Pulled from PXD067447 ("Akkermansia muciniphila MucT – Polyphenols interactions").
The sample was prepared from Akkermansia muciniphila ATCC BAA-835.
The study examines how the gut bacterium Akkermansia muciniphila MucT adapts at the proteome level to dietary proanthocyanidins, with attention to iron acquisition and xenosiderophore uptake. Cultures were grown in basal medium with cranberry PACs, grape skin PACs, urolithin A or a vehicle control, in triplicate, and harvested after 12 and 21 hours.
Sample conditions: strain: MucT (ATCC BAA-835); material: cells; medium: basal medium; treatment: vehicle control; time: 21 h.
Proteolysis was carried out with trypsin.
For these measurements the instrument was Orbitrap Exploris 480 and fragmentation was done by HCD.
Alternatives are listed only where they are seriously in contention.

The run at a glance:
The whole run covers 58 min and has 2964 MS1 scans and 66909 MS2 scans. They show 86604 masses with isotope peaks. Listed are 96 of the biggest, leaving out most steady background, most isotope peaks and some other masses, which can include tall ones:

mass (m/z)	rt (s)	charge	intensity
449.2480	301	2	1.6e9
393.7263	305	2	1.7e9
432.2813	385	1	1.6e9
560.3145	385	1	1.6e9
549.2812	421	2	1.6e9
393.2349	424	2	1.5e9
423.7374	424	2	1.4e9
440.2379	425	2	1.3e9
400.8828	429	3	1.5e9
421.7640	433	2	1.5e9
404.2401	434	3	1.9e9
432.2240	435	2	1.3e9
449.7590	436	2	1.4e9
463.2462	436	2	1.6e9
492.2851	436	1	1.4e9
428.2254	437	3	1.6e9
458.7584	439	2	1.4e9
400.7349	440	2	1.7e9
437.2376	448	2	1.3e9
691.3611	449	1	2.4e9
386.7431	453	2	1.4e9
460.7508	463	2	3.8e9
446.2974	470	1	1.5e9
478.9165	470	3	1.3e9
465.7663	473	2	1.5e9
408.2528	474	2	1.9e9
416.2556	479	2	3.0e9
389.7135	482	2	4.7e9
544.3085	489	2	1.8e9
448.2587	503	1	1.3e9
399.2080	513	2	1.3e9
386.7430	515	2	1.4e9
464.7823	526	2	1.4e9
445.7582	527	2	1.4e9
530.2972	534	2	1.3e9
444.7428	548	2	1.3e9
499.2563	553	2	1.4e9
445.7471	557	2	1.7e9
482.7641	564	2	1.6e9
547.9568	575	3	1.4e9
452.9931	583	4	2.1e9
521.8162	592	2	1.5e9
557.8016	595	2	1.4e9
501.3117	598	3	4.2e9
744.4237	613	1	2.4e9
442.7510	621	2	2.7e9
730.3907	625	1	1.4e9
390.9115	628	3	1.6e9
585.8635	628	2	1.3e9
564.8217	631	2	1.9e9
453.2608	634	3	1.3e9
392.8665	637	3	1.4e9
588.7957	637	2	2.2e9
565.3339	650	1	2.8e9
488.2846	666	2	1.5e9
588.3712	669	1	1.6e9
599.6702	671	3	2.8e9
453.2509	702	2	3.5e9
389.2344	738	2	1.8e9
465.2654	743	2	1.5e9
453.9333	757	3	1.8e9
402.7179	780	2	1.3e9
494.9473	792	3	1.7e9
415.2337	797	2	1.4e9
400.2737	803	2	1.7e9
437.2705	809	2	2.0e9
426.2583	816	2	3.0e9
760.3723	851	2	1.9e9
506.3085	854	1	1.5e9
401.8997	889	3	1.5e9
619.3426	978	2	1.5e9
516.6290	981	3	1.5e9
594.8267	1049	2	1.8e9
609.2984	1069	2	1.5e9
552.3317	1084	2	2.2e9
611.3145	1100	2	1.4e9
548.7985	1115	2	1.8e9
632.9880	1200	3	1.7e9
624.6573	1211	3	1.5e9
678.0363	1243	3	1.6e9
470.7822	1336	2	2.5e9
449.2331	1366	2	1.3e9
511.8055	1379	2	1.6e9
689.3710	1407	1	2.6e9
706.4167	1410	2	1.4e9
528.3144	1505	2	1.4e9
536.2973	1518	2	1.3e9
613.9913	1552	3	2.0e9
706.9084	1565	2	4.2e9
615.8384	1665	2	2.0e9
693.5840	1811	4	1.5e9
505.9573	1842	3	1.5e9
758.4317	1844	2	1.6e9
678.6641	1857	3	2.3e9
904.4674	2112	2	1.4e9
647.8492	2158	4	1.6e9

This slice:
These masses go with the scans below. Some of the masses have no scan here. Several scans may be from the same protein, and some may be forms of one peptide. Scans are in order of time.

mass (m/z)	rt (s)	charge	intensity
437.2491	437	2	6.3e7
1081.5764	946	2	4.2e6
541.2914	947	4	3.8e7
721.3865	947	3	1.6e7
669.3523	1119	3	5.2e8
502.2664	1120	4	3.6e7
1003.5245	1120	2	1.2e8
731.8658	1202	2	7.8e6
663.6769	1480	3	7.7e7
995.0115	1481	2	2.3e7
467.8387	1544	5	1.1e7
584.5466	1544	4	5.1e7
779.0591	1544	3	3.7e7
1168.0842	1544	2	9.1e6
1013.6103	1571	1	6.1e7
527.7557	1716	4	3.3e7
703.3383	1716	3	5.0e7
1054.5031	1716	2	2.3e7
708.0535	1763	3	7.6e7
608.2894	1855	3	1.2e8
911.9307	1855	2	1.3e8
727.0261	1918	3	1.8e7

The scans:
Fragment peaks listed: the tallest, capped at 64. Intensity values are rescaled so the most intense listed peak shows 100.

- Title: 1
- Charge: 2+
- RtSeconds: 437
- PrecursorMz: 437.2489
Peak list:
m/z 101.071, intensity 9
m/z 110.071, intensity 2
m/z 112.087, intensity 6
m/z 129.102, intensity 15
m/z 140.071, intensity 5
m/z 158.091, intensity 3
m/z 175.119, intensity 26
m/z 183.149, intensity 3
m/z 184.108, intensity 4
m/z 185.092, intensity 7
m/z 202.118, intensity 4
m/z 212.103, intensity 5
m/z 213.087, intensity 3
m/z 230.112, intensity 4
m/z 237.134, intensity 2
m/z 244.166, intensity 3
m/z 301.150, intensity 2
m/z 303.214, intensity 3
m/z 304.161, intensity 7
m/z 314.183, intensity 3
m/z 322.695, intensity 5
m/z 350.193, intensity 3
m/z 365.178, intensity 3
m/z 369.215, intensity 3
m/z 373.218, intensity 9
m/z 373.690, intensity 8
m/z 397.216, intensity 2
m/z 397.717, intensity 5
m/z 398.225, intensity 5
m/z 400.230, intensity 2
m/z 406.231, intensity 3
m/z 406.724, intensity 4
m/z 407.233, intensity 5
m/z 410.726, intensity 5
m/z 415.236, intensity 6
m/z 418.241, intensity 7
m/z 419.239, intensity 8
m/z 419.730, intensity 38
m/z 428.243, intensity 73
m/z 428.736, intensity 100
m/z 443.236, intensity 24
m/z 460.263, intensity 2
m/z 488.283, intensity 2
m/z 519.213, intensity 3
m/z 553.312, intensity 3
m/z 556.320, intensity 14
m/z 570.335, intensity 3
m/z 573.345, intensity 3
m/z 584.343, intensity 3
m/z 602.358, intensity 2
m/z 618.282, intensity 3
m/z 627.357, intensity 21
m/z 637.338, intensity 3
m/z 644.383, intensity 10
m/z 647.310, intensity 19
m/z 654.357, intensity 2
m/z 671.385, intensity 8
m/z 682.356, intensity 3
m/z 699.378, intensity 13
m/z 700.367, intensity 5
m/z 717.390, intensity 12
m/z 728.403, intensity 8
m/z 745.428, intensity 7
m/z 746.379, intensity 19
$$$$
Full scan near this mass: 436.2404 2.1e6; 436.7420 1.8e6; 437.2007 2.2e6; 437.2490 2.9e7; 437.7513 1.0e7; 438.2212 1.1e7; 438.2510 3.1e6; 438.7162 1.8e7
Proposed peptide: QTAIRER
Est. probability: 99%
Other contenders: nothing close
Interpreted peaks: y1 = 175.12, y2 = 304.16, y3 = 460.26, y4 = 573.35, y5 = 644.38, y5(2+) = 322.70, y6 = 745.43, y6(2+) = 373.22, b2 = 230.11, b3 = 301.15, b5 = 570.34, b6 = 699.38, b6(2+) = 350.19, y1-NH3 = 158.09, y3-NH3 = 443.24, y4-NH3 = 556.32, y5-NH3 = 627.36, y5-NH3(2+) = 314.18, y6-NH3 = 728.40, b2-H2O = 212.10, b2-NH3 = 213.09, b5-NH3 = 553.31, b6-NH3 = 682.36, a1 = 101.07, a2 = 202.12, a6 = 671.39, prec-H2O(2+) = 428.24, prec-NH3(2+) = 428.74, immonium R-NH3 = 112.09

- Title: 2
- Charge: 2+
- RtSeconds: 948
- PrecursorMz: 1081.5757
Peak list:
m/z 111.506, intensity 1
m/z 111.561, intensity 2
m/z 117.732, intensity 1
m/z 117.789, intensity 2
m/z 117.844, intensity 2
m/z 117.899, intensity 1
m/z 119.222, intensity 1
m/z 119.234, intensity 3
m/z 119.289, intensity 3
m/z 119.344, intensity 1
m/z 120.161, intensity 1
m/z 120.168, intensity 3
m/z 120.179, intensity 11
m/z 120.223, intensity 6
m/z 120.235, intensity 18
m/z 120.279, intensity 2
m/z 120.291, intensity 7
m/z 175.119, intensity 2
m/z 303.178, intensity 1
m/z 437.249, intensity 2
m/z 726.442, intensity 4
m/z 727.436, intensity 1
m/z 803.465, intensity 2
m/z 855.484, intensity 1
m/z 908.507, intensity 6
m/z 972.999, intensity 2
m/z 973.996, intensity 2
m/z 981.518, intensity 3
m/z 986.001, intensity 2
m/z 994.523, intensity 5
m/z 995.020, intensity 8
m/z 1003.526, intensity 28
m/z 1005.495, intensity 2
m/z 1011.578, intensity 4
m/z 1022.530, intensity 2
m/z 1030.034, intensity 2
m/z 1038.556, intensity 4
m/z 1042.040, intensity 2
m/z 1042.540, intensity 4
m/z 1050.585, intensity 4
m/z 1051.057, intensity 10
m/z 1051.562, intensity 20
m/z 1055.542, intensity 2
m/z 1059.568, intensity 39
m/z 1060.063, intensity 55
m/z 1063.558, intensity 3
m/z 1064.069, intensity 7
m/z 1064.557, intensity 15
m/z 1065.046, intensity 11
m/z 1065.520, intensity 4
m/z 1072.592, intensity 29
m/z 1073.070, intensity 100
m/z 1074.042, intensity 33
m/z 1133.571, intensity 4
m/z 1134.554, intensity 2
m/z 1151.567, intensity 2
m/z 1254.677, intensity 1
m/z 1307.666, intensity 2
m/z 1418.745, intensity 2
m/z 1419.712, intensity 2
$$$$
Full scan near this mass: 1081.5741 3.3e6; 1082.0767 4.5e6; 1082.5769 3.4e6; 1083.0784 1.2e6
Proposed peptide: RQTAIRERENQLTEVYR
Est. probability: 99%
Other contenders: nothing close
Interpreted peaks: y1 = 175.12, y3 = 437.25, y8 = 1022.53, y9 = 1151.57, y10 = 1307.67, y16(2+) = 1003.53, b6 = 726.44, b7 = 855.48, b8 = 1011.58, b10 = 1254.68, b16(2+) = 994.52, y8-NH3 = 1005.50, y9-H2O = 1133.57, y9-NH3 = 1134.55, y11-NH3 = 1419.71, y16-NH3(2+) = 995.02, b16-NH3(2+) = 986.00, prec-NH3(2+) = 1073.07

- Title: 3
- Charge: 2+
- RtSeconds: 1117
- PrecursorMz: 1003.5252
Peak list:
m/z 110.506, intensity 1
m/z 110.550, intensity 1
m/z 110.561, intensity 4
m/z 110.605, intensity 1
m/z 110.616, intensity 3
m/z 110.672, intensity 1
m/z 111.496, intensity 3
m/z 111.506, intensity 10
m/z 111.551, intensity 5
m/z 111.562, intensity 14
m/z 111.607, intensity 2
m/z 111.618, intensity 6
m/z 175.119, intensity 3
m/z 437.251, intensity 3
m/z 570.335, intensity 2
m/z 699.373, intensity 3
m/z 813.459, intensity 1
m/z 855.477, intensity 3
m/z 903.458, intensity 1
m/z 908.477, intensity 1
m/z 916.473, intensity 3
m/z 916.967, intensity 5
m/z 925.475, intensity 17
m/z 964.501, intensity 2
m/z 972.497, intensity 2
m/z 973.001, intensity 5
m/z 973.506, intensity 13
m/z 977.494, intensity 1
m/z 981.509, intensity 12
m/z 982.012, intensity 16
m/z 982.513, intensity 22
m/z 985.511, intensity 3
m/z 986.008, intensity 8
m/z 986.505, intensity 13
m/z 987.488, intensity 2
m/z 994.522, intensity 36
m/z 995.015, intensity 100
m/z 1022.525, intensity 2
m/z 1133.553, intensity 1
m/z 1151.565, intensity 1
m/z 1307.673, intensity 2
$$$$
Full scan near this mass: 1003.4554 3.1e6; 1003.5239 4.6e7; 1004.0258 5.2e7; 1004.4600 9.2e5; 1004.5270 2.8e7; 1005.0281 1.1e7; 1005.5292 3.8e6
Compared with scan 2, this peptide measures about 156.10 Da lighter. Shared peaks include scan 2's y1, y3, y8, y9 and y10. Shifted by that mass, divided by the ion's charge: scan 2's b6 to 570.34 (b5 here), b7 to 699.37 (b6 here), b8 to 855.48 (b7 here), b16(2+) to 916.47 (b15(2+) here).
Proposed peptide: QTAIRERENQLTEVYR
Est. probability: 90%
Other contenders: nothing close
Interpreted peaks: y1 = 175.12, y3 = 437.25, y7 = 908.48, y8 = 1022.53, y9 = 1151.57, y10 = 1307.67, b5 = 570.34, b6 = 699.37, b7 = 855.48, b15(2+) = 916.47, y9-H2O = 1133.55, prec-H2O(2+) = 994.52, prec-NH3(2+) = 995.02, b15(2+) 13C = 916.97

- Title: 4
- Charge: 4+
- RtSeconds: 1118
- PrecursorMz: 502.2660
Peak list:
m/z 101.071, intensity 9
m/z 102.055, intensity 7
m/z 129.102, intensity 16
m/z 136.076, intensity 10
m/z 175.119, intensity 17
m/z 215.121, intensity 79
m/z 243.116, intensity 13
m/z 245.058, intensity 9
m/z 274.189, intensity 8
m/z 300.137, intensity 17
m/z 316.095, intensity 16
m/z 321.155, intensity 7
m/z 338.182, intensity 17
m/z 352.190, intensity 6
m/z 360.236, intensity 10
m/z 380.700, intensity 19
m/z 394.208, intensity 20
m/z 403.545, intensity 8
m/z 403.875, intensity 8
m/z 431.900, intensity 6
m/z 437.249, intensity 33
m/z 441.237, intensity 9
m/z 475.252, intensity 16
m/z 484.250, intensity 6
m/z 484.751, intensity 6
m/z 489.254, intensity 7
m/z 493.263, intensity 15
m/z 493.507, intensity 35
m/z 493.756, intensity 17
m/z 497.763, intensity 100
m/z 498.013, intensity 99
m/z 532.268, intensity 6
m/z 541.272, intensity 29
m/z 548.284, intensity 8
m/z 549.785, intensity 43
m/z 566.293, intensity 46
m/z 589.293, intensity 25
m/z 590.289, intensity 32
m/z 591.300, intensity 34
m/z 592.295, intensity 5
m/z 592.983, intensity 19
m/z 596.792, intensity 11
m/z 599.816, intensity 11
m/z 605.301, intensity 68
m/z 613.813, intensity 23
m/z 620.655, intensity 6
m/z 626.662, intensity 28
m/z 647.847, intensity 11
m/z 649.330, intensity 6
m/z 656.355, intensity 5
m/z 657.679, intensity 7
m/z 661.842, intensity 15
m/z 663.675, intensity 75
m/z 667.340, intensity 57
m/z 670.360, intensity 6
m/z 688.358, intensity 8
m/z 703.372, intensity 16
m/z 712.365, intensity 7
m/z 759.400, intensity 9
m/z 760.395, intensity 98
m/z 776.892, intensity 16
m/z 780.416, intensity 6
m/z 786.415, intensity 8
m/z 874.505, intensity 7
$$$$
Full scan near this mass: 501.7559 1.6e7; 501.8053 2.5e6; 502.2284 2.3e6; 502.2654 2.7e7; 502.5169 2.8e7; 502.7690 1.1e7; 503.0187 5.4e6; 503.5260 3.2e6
Proposed peptide: QTAIRERENQLTEVYR
Est. probability: 99%
Other contenders: nothing close
Interpreted peaks: y1 = 175.12, y2 = 338.18, y3 = 437.25, y4 = 566.29, y5 = 667.34, y6 = 780.42, y14(3+) = 592.98, y15(3+) = 626.66, b9(2+) = 549.79, b10(2+) = 613.81, b11(2+) = 670.36, y2-NH3 = 321.16, y4-H2O = 548.28, y5-H2O = 649.33, b8-NH3(2+) = 484.25, b9-NH3(2+) = 541.27, b10-NH3(2+) = 605.30, b11-NH3(2+) = 661.84, b12-NH3(2+) = 712.37, b13-NH3(2+) = 776.89, a1 = 101.07, prec-H2O(4+) = 497.76, prec-NH3(4+) = 498.01, immonium E = 102.06, immonium Y = 136.08, b8-NH3(2+) 13C = 484.75

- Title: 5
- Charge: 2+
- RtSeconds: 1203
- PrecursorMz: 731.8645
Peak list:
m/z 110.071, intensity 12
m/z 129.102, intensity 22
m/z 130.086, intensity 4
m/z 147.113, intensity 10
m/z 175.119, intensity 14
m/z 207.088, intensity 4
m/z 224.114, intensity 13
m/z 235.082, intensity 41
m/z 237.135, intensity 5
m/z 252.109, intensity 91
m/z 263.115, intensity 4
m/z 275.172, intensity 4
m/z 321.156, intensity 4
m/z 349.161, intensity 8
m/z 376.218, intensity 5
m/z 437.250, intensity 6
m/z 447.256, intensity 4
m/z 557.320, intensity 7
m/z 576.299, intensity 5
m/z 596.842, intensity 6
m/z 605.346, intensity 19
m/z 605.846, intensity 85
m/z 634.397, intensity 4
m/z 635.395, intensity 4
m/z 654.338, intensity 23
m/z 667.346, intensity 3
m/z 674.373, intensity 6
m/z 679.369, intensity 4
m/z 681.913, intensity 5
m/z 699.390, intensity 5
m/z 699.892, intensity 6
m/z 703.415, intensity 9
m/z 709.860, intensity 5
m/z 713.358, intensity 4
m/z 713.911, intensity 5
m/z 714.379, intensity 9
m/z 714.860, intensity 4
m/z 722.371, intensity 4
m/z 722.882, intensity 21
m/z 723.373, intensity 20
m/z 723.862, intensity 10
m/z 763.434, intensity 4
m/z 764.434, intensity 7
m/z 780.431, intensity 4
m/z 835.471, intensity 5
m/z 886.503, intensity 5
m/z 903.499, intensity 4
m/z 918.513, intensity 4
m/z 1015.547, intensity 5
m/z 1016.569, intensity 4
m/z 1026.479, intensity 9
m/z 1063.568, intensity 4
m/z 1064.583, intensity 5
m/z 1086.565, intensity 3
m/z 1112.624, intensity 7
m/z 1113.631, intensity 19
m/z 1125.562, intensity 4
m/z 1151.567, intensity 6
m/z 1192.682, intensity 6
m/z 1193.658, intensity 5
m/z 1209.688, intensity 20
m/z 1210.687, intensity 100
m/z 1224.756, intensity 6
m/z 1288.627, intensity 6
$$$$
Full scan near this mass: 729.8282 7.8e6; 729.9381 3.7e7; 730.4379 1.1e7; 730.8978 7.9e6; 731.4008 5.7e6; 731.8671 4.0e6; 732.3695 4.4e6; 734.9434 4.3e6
Proposed peptide: no confident match

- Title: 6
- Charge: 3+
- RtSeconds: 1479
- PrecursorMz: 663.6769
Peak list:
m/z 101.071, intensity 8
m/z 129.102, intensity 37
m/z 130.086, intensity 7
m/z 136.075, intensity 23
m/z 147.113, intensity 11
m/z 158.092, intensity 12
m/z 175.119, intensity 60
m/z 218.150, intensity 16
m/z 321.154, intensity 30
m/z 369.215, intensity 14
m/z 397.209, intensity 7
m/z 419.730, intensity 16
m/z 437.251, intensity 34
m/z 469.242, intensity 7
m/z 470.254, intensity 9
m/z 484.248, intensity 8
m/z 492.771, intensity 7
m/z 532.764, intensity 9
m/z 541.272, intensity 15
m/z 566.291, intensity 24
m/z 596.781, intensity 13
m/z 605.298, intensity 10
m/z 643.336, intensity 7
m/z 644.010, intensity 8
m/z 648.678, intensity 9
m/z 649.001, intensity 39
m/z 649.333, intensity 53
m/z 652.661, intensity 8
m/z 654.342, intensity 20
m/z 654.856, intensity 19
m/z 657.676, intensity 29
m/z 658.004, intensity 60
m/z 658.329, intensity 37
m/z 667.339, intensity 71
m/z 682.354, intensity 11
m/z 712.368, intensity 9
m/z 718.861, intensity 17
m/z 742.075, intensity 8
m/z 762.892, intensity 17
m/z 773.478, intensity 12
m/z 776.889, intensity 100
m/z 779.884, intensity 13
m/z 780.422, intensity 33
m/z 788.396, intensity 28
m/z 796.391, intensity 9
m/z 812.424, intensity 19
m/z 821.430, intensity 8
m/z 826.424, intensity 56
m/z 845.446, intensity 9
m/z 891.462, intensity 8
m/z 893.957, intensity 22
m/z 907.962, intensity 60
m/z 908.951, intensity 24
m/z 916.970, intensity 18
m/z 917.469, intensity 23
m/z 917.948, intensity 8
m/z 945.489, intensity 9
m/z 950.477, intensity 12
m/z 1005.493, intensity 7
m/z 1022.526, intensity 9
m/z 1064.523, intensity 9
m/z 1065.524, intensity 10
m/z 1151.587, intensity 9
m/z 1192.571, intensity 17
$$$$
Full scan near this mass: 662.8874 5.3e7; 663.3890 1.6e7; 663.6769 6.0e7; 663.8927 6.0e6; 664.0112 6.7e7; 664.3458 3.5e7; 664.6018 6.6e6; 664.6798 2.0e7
Against scan 4, this peptide measures about 17.03 Da lighter. The peaks in common include scan 4's y1, y3, y4, y5 and y6. Moved by the same mass, divided by the ion's charge: that scan's b9(2+) to 541.27, b10(2+) to 605.30.
Proposed peptide: [-17.0265]-QTAIRERENQLTEVYR
Est. probability: 99%
Other contenders: nothing close
Interpreted peaks: y1 = 175.12, y3 = 437.25, y4 = 566.29, y5 = 667.34, y6 = 780.42, y8 = 1022.53, y9 = 1151.59, y10(2+) = 654.34, y11(2+) = 718.86, b4 = 397.21, b6 = 682.35, b7(2+) = 419.73, b8(2+) = 484.25, b9(2+) = 541.27, b10(2+) = 605.30, b12(2+) = 712.37, b13(2+) = 776.89, b14(2+) = 826.42, b15(2+) = 907.96, y1-NH3 = 158.09, y2-NH3 = 321.15, y5-H2O = 649.33, y7-NH3 = 891.46, y8-NH3 = 1005.49, y12-NH3(2+) = 788.40, b7-NH3 = 821.43, b8-NH3 = 950.48, b9-NH3 = 1064.52, b9-NH3(2+) = 532.76, b10-NH3 = 1192.57, b10-NH3(2+) = 596.78, a4 = 369.22, prec-H2O(3+) = 657.68, prec-NH3(3+) = 658.00, immonium Q = 101.07, immonium Y = 136.08, b9-NH3 13C = 1065.52

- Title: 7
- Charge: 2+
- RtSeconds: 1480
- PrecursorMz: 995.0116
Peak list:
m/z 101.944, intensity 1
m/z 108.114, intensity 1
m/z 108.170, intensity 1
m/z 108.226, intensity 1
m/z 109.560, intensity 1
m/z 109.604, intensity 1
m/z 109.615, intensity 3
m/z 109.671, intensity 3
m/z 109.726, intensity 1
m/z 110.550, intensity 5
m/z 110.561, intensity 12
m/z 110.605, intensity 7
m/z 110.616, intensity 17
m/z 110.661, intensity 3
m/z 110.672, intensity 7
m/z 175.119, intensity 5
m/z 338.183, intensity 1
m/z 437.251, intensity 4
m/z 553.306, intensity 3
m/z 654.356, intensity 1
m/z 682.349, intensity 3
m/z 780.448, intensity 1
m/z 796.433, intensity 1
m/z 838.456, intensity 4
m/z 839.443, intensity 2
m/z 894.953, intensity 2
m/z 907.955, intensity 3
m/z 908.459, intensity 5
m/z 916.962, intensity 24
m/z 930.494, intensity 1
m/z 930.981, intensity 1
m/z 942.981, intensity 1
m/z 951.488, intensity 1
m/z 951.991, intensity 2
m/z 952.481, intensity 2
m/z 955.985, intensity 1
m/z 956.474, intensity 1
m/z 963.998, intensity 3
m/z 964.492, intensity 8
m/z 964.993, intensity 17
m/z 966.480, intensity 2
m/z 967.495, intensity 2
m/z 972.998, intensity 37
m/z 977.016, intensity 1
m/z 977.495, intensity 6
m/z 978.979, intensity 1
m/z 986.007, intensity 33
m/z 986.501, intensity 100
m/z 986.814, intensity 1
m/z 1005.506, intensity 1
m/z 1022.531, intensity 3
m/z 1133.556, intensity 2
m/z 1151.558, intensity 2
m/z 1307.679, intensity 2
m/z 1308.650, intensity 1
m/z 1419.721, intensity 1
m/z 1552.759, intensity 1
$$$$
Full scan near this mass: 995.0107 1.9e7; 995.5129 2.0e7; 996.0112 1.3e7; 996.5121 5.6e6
Same neutral mass as scan 6, in a different charge state and at about the same time. Recurring here: scan 6's b6, b15(2+), y1, y3 and y8.
Proposed peptide: [-17.0265]-QTAIRERENQLTEVYR
Est. probability: 90%
Other contenders: nothing close
Interpreted peaks: y1 = 175.12, y2 = 338.18, y3 = 437.25, y8 = 1022.53, y9 = 1151.56, y10 = 1307.68, b5 = 553.31, b6 = 682.35, b7 = 838.46, b8 = 967.50, b13 = 1552.76, b15(2+) = 907.96, y8-NH3 = 1005.51, y9-H2O = 1133.56, y15-H2O(2+) = 930.49, y15-NH3(2+) = 930.98, a6 = 654.36, prec-H2O(2+) = 986.01, prec-NH3(2+) = 986.50, b15(2+) 13C = 908.46

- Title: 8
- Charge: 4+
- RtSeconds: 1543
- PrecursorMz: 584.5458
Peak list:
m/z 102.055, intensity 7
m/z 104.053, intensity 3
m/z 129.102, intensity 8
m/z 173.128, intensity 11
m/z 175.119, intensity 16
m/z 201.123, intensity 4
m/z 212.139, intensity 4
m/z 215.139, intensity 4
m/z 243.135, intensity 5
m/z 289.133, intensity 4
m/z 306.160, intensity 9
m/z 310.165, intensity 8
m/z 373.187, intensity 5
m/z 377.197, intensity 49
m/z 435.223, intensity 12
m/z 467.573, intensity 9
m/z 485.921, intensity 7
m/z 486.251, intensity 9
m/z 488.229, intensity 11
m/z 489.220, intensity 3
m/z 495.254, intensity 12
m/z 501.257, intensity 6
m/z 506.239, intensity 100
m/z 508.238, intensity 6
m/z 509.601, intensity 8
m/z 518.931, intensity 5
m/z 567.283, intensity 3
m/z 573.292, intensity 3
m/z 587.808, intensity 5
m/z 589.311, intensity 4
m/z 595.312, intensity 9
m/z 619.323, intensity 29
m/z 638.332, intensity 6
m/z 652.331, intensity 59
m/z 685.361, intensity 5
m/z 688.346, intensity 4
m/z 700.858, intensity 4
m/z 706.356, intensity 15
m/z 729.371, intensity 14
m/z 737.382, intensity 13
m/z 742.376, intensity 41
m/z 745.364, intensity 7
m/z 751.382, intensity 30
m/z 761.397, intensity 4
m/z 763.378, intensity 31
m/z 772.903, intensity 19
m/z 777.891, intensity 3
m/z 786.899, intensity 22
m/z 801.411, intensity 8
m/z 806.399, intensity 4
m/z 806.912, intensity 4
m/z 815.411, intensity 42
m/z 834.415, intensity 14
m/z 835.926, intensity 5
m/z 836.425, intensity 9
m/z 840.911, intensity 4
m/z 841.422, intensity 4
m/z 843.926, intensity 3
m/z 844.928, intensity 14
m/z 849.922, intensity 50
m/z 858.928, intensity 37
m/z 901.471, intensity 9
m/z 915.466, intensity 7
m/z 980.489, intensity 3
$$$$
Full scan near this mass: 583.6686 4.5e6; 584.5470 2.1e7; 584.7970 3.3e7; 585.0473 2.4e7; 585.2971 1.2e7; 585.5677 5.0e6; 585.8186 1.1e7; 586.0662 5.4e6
Proposed peptide: VKERGDRWFEPTAGSLEAMR
Est. probability: 99%
Other contenders: nothing close
Interpreted peaks: y1 = 175.12, y2 = 306.16, y3 = 377.20, y4 = 506.24, y5 = 619.32, y5(2+) = 310.17, y6 = 706.36, y7 = 763.38, y8 = 834.42, b6 = 685.36, b9(2+) = 587.81, b10(2+) = 652.33, b10(3+) = 435.22, b11(2+) = 700.86, b11(3+) = 467.57, b12(2+) = 751.38, b12(3+) = 501.26, b13(2+) = 786.90, b14(2+) = 815.41, b15(2+) = 858.93, b16(2+) = 915.47, y2-NH3 = 289.13, y4-H2O = 488.23, y6-H2O = 688.35, y7-H2O = 745.36, y7-H2O(2+) = 373.19, b12-H2O(2+) = 742.38, b13-H2O(2+) = 777.89, b14-H2O(2+) = 806.40, b15-H2O(2+) = 849.92, int(SL-CO) = 173.13, int(SL) = 201.12, int(LE-CO) = 215.14, int(LE) = 243.14, immonium E = 102.06, immonium M = 104.05

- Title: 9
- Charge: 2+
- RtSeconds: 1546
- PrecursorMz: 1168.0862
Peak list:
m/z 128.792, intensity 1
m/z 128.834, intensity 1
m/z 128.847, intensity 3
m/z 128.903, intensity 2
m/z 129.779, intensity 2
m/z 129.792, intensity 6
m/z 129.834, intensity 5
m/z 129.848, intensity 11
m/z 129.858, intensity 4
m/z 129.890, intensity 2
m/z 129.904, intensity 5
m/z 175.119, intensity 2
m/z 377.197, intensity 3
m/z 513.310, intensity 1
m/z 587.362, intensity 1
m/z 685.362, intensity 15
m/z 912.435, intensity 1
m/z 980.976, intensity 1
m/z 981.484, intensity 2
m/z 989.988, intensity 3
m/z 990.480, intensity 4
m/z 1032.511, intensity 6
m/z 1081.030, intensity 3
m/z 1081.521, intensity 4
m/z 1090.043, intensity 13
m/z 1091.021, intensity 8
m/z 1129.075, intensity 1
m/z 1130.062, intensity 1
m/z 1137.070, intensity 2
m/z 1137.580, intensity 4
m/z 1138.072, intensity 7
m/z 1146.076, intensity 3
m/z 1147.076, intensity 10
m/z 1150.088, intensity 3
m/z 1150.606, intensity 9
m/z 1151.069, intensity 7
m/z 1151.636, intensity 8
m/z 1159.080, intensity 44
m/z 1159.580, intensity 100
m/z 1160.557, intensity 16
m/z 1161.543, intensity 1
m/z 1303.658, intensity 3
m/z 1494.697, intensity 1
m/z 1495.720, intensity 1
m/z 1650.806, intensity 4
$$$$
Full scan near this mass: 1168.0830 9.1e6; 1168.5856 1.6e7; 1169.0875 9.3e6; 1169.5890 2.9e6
Same neutral mass as scan 8, in a different charge state and at about the same time. Shared peaks include scan 8's b6, y1 and y3.
Proposed peptide: VKERGDRWFEPTAGSLEAMR
Est. probability: 90%
Other contenders: nothing close
Interpreted peaks: y1 = 175.12, y3 = 377.20, y10 = 1032.51, y11 = 1161.54, y13 = 1494.70, y14 = 1650.81, y17(2+) = 989.99, b4 = 513.31, b6 = 685.36, b10 = 1303.66, b19(2+) = 1081.03, y17-H2O(2+) = 980.98, prec-H2O(2+) = 1159.08, prec-NH3(2+) = 1159.58, y17-H2O(2+) 13C = 981.48

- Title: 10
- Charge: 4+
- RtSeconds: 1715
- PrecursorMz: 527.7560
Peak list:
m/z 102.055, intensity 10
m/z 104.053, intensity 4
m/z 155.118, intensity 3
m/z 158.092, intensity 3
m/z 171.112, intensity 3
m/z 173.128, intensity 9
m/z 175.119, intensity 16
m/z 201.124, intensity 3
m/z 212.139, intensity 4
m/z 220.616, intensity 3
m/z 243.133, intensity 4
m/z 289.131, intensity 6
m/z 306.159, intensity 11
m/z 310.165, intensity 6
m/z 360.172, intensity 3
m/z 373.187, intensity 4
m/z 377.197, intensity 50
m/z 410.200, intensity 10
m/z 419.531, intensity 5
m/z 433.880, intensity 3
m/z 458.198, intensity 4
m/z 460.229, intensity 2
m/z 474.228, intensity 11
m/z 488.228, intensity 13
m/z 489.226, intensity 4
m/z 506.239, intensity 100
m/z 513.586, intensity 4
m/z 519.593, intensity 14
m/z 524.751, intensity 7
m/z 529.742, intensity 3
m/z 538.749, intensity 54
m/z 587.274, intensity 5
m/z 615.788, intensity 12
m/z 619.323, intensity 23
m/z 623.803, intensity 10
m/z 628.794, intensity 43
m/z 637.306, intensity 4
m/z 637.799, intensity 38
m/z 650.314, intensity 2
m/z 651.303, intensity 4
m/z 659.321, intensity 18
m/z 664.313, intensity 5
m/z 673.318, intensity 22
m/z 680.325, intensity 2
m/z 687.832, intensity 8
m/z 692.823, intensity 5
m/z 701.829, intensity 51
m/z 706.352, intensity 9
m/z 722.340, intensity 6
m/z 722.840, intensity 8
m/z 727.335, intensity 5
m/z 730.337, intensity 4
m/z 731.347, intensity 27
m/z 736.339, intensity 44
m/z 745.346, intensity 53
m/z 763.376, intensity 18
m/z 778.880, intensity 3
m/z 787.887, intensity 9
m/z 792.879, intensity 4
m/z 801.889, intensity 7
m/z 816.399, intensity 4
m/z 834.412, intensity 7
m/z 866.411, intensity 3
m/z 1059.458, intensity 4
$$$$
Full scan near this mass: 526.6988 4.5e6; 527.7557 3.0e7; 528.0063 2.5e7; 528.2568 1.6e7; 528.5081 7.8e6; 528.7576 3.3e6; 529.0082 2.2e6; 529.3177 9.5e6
Relative to scan 8, this peptide measures about 227.16 Da lighter. The peaks in common include that scan's y2, y3, y4, y5, y5(2+), y6, y7 and y8. Moved by the same mass, divided by the ion's charge: scan 8's b6 to 458.20 (b4 here), b9(2+) to 474.23 (b7(2+) here), b10(2+) to 538.75 (b8(2+) here), b11(2+) to 587.27 (b9(2+) here), b12(2+) to 637.80 (b10(2+) here).
Proposed peptide: ERGDRWFEPTAGSLEAMR
Est. probability: 99%
Other contenders: nothing close
Interpreted peaks: y1 = 175.12, y2 = 306.16, y3 = 377.20, y4 = 506.24, y5 = 619.32, y5(2+) = 310.17, y6 = 706.35, y7 = 763.38, y8 = 834.41, b4 = 458.20, b7(2+) = 474.23, b8(2+) = 538.75, b9(2+) = 587.27, b10(2+) = 637.80, b11(2+) = 673.32, b12(2+) = 701.83, b13(2+) = 745.35, b14(2+) = 801.89, b15(2+) = 866.41, y1-NH3 = 158.09, y2-NH3 = 289.13, y3-NH3 = 360.17, y4-H2O = 488.23, y7-H2O(2+) = 373.19, y8-H2O = 816.40, b8-NH3 = 1059.46, b8-H2O(2+) = 529.74, b10-H2O(2+) = 628.79, b11-H2O(2+) = 664.31, b12-H2O(2+) = 692.82, b13-H2O(2+) = 736.34, b14-H2O(2+) = 792.88, a1 = 102.06, int(SL-CO) = 173.13, int(SL) = 201.12, int(LE) = 243.13, immonium M = 104.05

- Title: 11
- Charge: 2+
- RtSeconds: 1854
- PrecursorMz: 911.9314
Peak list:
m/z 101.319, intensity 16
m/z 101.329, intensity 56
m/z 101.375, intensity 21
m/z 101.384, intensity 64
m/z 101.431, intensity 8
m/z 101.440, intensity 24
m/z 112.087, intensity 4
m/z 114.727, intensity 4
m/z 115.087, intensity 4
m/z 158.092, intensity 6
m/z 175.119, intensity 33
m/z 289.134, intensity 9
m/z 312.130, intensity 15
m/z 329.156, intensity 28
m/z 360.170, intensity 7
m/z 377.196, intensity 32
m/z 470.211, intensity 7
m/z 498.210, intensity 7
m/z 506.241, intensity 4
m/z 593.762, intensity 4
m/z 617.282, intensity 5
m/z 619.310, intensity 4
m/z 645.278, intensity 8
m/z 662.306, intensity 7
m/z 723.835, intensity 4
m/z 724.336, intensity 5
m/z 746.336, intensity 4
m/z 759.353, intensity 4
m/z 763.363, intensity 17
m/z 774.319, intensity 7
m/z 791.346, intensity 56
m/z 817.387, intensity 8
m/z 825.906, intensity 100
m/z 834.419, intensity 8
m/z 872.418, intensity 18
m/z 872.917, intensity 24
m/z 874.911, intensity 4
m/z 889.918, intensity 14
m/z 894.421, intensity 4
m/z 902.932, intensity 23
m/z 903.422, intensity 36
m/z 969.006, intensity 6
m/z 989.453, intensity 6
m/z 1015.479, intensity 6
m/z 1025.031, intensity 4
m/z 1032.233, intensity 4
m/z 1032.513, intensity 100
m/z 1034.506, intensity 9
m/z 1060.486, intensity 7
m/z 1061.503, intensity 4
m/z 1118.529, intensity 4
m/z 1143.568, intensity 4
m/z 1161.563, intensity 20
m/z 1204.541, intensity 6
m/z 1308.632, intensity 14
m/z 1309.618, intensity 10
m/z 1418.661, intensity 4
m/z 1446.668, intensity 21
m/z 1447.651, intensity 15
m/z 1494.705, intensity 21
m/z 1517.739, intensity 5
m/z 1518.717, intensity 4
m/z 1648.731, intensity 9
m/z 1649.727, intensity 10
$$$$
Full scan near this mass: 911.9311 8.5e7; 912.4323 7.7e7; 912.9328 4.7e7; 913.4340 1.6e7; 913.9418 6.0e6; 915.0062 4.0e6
Against scan 10, the neutral mass is about 285.15 Da lighter. Recurring here: scan 10's y1, y3, y4 and y8. Shifted by that mass, divided by the ion's charge: that scan's b15(2+) to 723.84 (b13(2+) here).
Proposed peptide: GDRWFEPTAGSLEAMR
Est. probability: 99%
Other contenders: nothing close
Interpreted peaks: y1 = 175.12, y3 = 377.20, y4 = 506.24, y8 = 834.42, y10 = 1032.51, y11 = 1161.56, y12 = 1308.63, y13 = 1494.71, y14(2+) = 825.91, b3 = 329.16, b5 = 662.31, b6 = 791.35, b8 = 989.45, b9 = 1060.49, b11 = 1204.54, b13 = 1446.67, b13(2+) = 723.84, b14(2+) = 759.35, b15 = 1648.73, y1-NH3 = 158.09, y2-NH3 = 289.13, y3-NH3 = 360.17, y8-NH3 = 817.39, y10-NH3 = 1015.48, y15-NH3(2+) = 874.91, b3-NH3 = 312.13, b4-NH3 = 498.21, b5-NH3 = 645.28, b6-NH3 = 774.32, b11-H2O(2+) = 593.76, a13 = 1418.66, prec-H2O(2+) = 902.93, prec-NH3(2+) = 903.42, immonium R-NH3 = 112.09, b13(2+) 13C = 724.34, b15 13C = 1649.73

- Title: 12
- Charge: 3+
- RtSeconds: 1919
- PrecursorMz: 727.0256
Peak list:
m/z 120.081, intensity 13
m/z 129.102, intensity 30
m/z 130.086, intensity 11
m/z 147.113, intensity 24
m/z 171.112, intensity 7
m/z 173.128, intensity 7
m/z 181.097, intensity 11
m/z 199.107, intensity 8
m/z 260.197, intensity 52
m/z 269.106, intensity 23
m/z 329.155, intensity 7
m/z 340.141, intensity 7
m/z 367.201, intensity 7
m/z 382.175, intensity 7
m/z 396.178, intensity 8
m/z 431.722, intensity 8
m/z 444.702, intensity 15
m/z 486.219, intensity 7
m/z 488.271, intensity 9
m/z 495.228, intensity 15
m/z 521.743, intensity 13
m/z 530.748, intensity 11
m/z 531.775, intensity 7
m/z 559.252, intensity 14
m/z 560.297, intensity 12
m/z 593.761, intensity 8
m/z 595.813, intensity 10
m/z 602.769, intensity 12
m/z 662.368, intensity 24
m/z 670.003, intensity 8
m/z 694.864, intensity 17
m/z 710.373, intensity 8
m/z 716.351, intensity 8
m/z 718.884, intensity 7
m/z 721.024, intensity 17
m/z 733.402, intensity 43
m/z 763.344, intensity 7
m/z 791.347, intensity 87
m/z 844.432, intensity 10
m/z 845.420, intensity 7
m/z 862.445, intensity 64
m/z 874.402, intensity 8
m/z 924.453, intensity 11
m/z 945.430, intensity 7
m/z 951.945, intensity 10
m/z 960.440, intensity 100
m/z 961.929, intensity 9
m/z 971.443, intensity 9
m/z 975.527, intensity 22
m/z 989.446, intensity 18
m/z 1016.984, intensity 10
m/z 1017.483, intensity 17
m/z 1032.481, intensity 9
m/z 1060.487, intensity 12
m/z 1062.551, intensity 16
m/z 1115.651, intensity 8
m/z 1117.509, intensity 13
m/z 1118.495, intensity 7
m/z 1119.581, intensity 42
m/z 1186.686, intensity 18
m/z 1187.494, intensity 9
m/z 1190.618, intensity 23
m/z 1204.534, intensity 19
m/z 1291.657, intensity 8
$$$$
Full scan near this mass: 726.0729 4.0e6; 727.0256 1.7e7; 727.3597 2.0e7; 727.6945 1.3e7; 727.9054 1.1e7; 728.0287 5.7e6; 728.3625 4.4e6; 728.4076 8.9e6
Compared with scan 11, this peptide measures about 356.21 Da heavier. Shared peaks include that scan's b3, b6, b8, b9 and b11. Moved by the same mass: that scan's y3 to 733.40 (y6 here), y4 to 862.45 (y7 here), y8 to 1190.62 (y11 here).
Proposed peptide: GDRWFEPTAGSLEAMRDLK
Est. probability: 99%
Other contenders: nothing close
Interpreted peaks: y1 = 147.11, y2 = 260.20, y5 = 662.37, y6 = 733.40, y6(2+) = 367.20, y7 = 862.45, y7(2+) = 431.72, y8 = 975.53, y8(2+) = 488.27, y9 = 1062.55, y9(2+) = 531.78, y10 = 1119.58, y10(2+) = 560.30, y11 = 1190.62, y11(2+) = 595.81, y12 = 1291.66, y13(2+) = 694.86, b3 = 329.16, b6 = 791.35, b6(2+) = 396.18, b7(2+) = 444.70, b8 = 989.45, b8(2+) = 495.23, b9 = 1060.49, b9(2+) = 530.75, b10 = 1117.51, b10(2+) = 559.25, b11 = 1204.53, b11(2+) = 602.77, b17(2+) = 960.44, b18(2+) = 1016.98, y1-H2O = 129.10, y1-NH3 = 130.09, y7-H2O = 844.43, y7-NH3 = 845.42, b8-H2O = 971.44, b8-H2O(2+) = 486.22, b9-H2O(2+) = 521.74, b11-NH3 = 1187.49, b11-H2O(2+) = 593.76, prec-H2O(3+) = 721.02, int(PT-CO) = 171.11, int(PT-H2O) = 181.10, int(PT) = 199.11, immonium F = 120.08, b18(2+) 13C = 1017.48

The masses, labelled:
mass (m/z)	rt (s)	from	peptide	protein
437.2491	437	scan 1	QTAIRER	Uncharacterized protein (B2UL22)
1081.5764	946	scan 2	RQTAIRERENQLTEVYR	Uncharacterized protein (B2UL22)
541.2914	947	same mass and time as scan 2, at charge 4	RQTAIRERENQLTEVYR	Uncharacterized protein (B2UL22)
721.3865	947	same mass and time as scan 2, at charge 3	RQTAIRERENQLTEVYR	Uncharacterized protein (B2UL22)
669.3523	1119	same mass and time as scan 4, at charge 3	QTAIRERENQLTEVYR	Uncharacterized protein (B2UL22)
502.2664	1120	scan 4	QTAIRERENQLTEVYR	Uncharacterized protein (B2UL22)
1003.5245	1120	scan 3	QTAIRERENQLTEVYR	Uncharacterized protein (B2UL22)
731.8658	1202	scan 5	unassigned	-
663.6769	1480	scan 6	[-17.0265]-QTAIRERENQLTEVYR	Uncharacterized protein (B2UL22)
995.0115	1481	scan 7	[-17.0265]-QTAIRERENQLTEVYR	Uncharacterized protein (B2UL22)
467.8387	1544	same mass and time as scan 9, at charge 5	VKERGDRWFEPTAGSLEAMR	Uncharacterized protein (B2UL22)
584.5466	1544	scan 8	VKERGDRWFEPTAGSLEAMR	Uncharacterized protein (B2UL22)
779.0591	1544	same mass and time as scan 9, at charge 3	VKERGDRWFEPTAGSLEAMR	Uncharacterized protein (B2UL22)
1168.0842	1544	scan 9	VKERGDRWFEPTAGSLEAMR	Uncharacterized protein (B2UL22)
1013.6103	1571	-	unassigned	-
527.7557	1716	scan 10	ERGDRWFEPTAGSLEAMR	Uncharacterized protein (B2UL22)
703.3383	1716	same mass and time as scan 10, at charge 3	ERGDRWFEPTAGSLEAMR	Uncharacterized protein (B2UL22)
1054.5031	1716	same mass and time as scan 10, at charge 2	ERGDRWFEPTAGSLEAMR	Uncharacterized protein (B2UL22)
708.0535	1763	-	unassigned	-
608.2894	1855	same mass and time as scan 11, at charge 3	GDRWFEPTAGSLEAMR	Uncharacterized protein (B2UL22)
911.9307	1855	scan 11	GDRWFEPTAGSLEAMR	Uncharacterized protein (B2UL22)
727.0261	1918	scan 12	GDRWFEPTAGSLEAMRDLK	Uncharacterized protein (B2UL22)

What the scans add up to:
- Scans 1, 2, 3, 4, 6, 7, 8, 9, 10, 11 and 12: 7 peptides of Uncharacterized protein (Amuc_1473, B2UL22). These scans cover residues 258-274 and 280-302 of its 408 residues.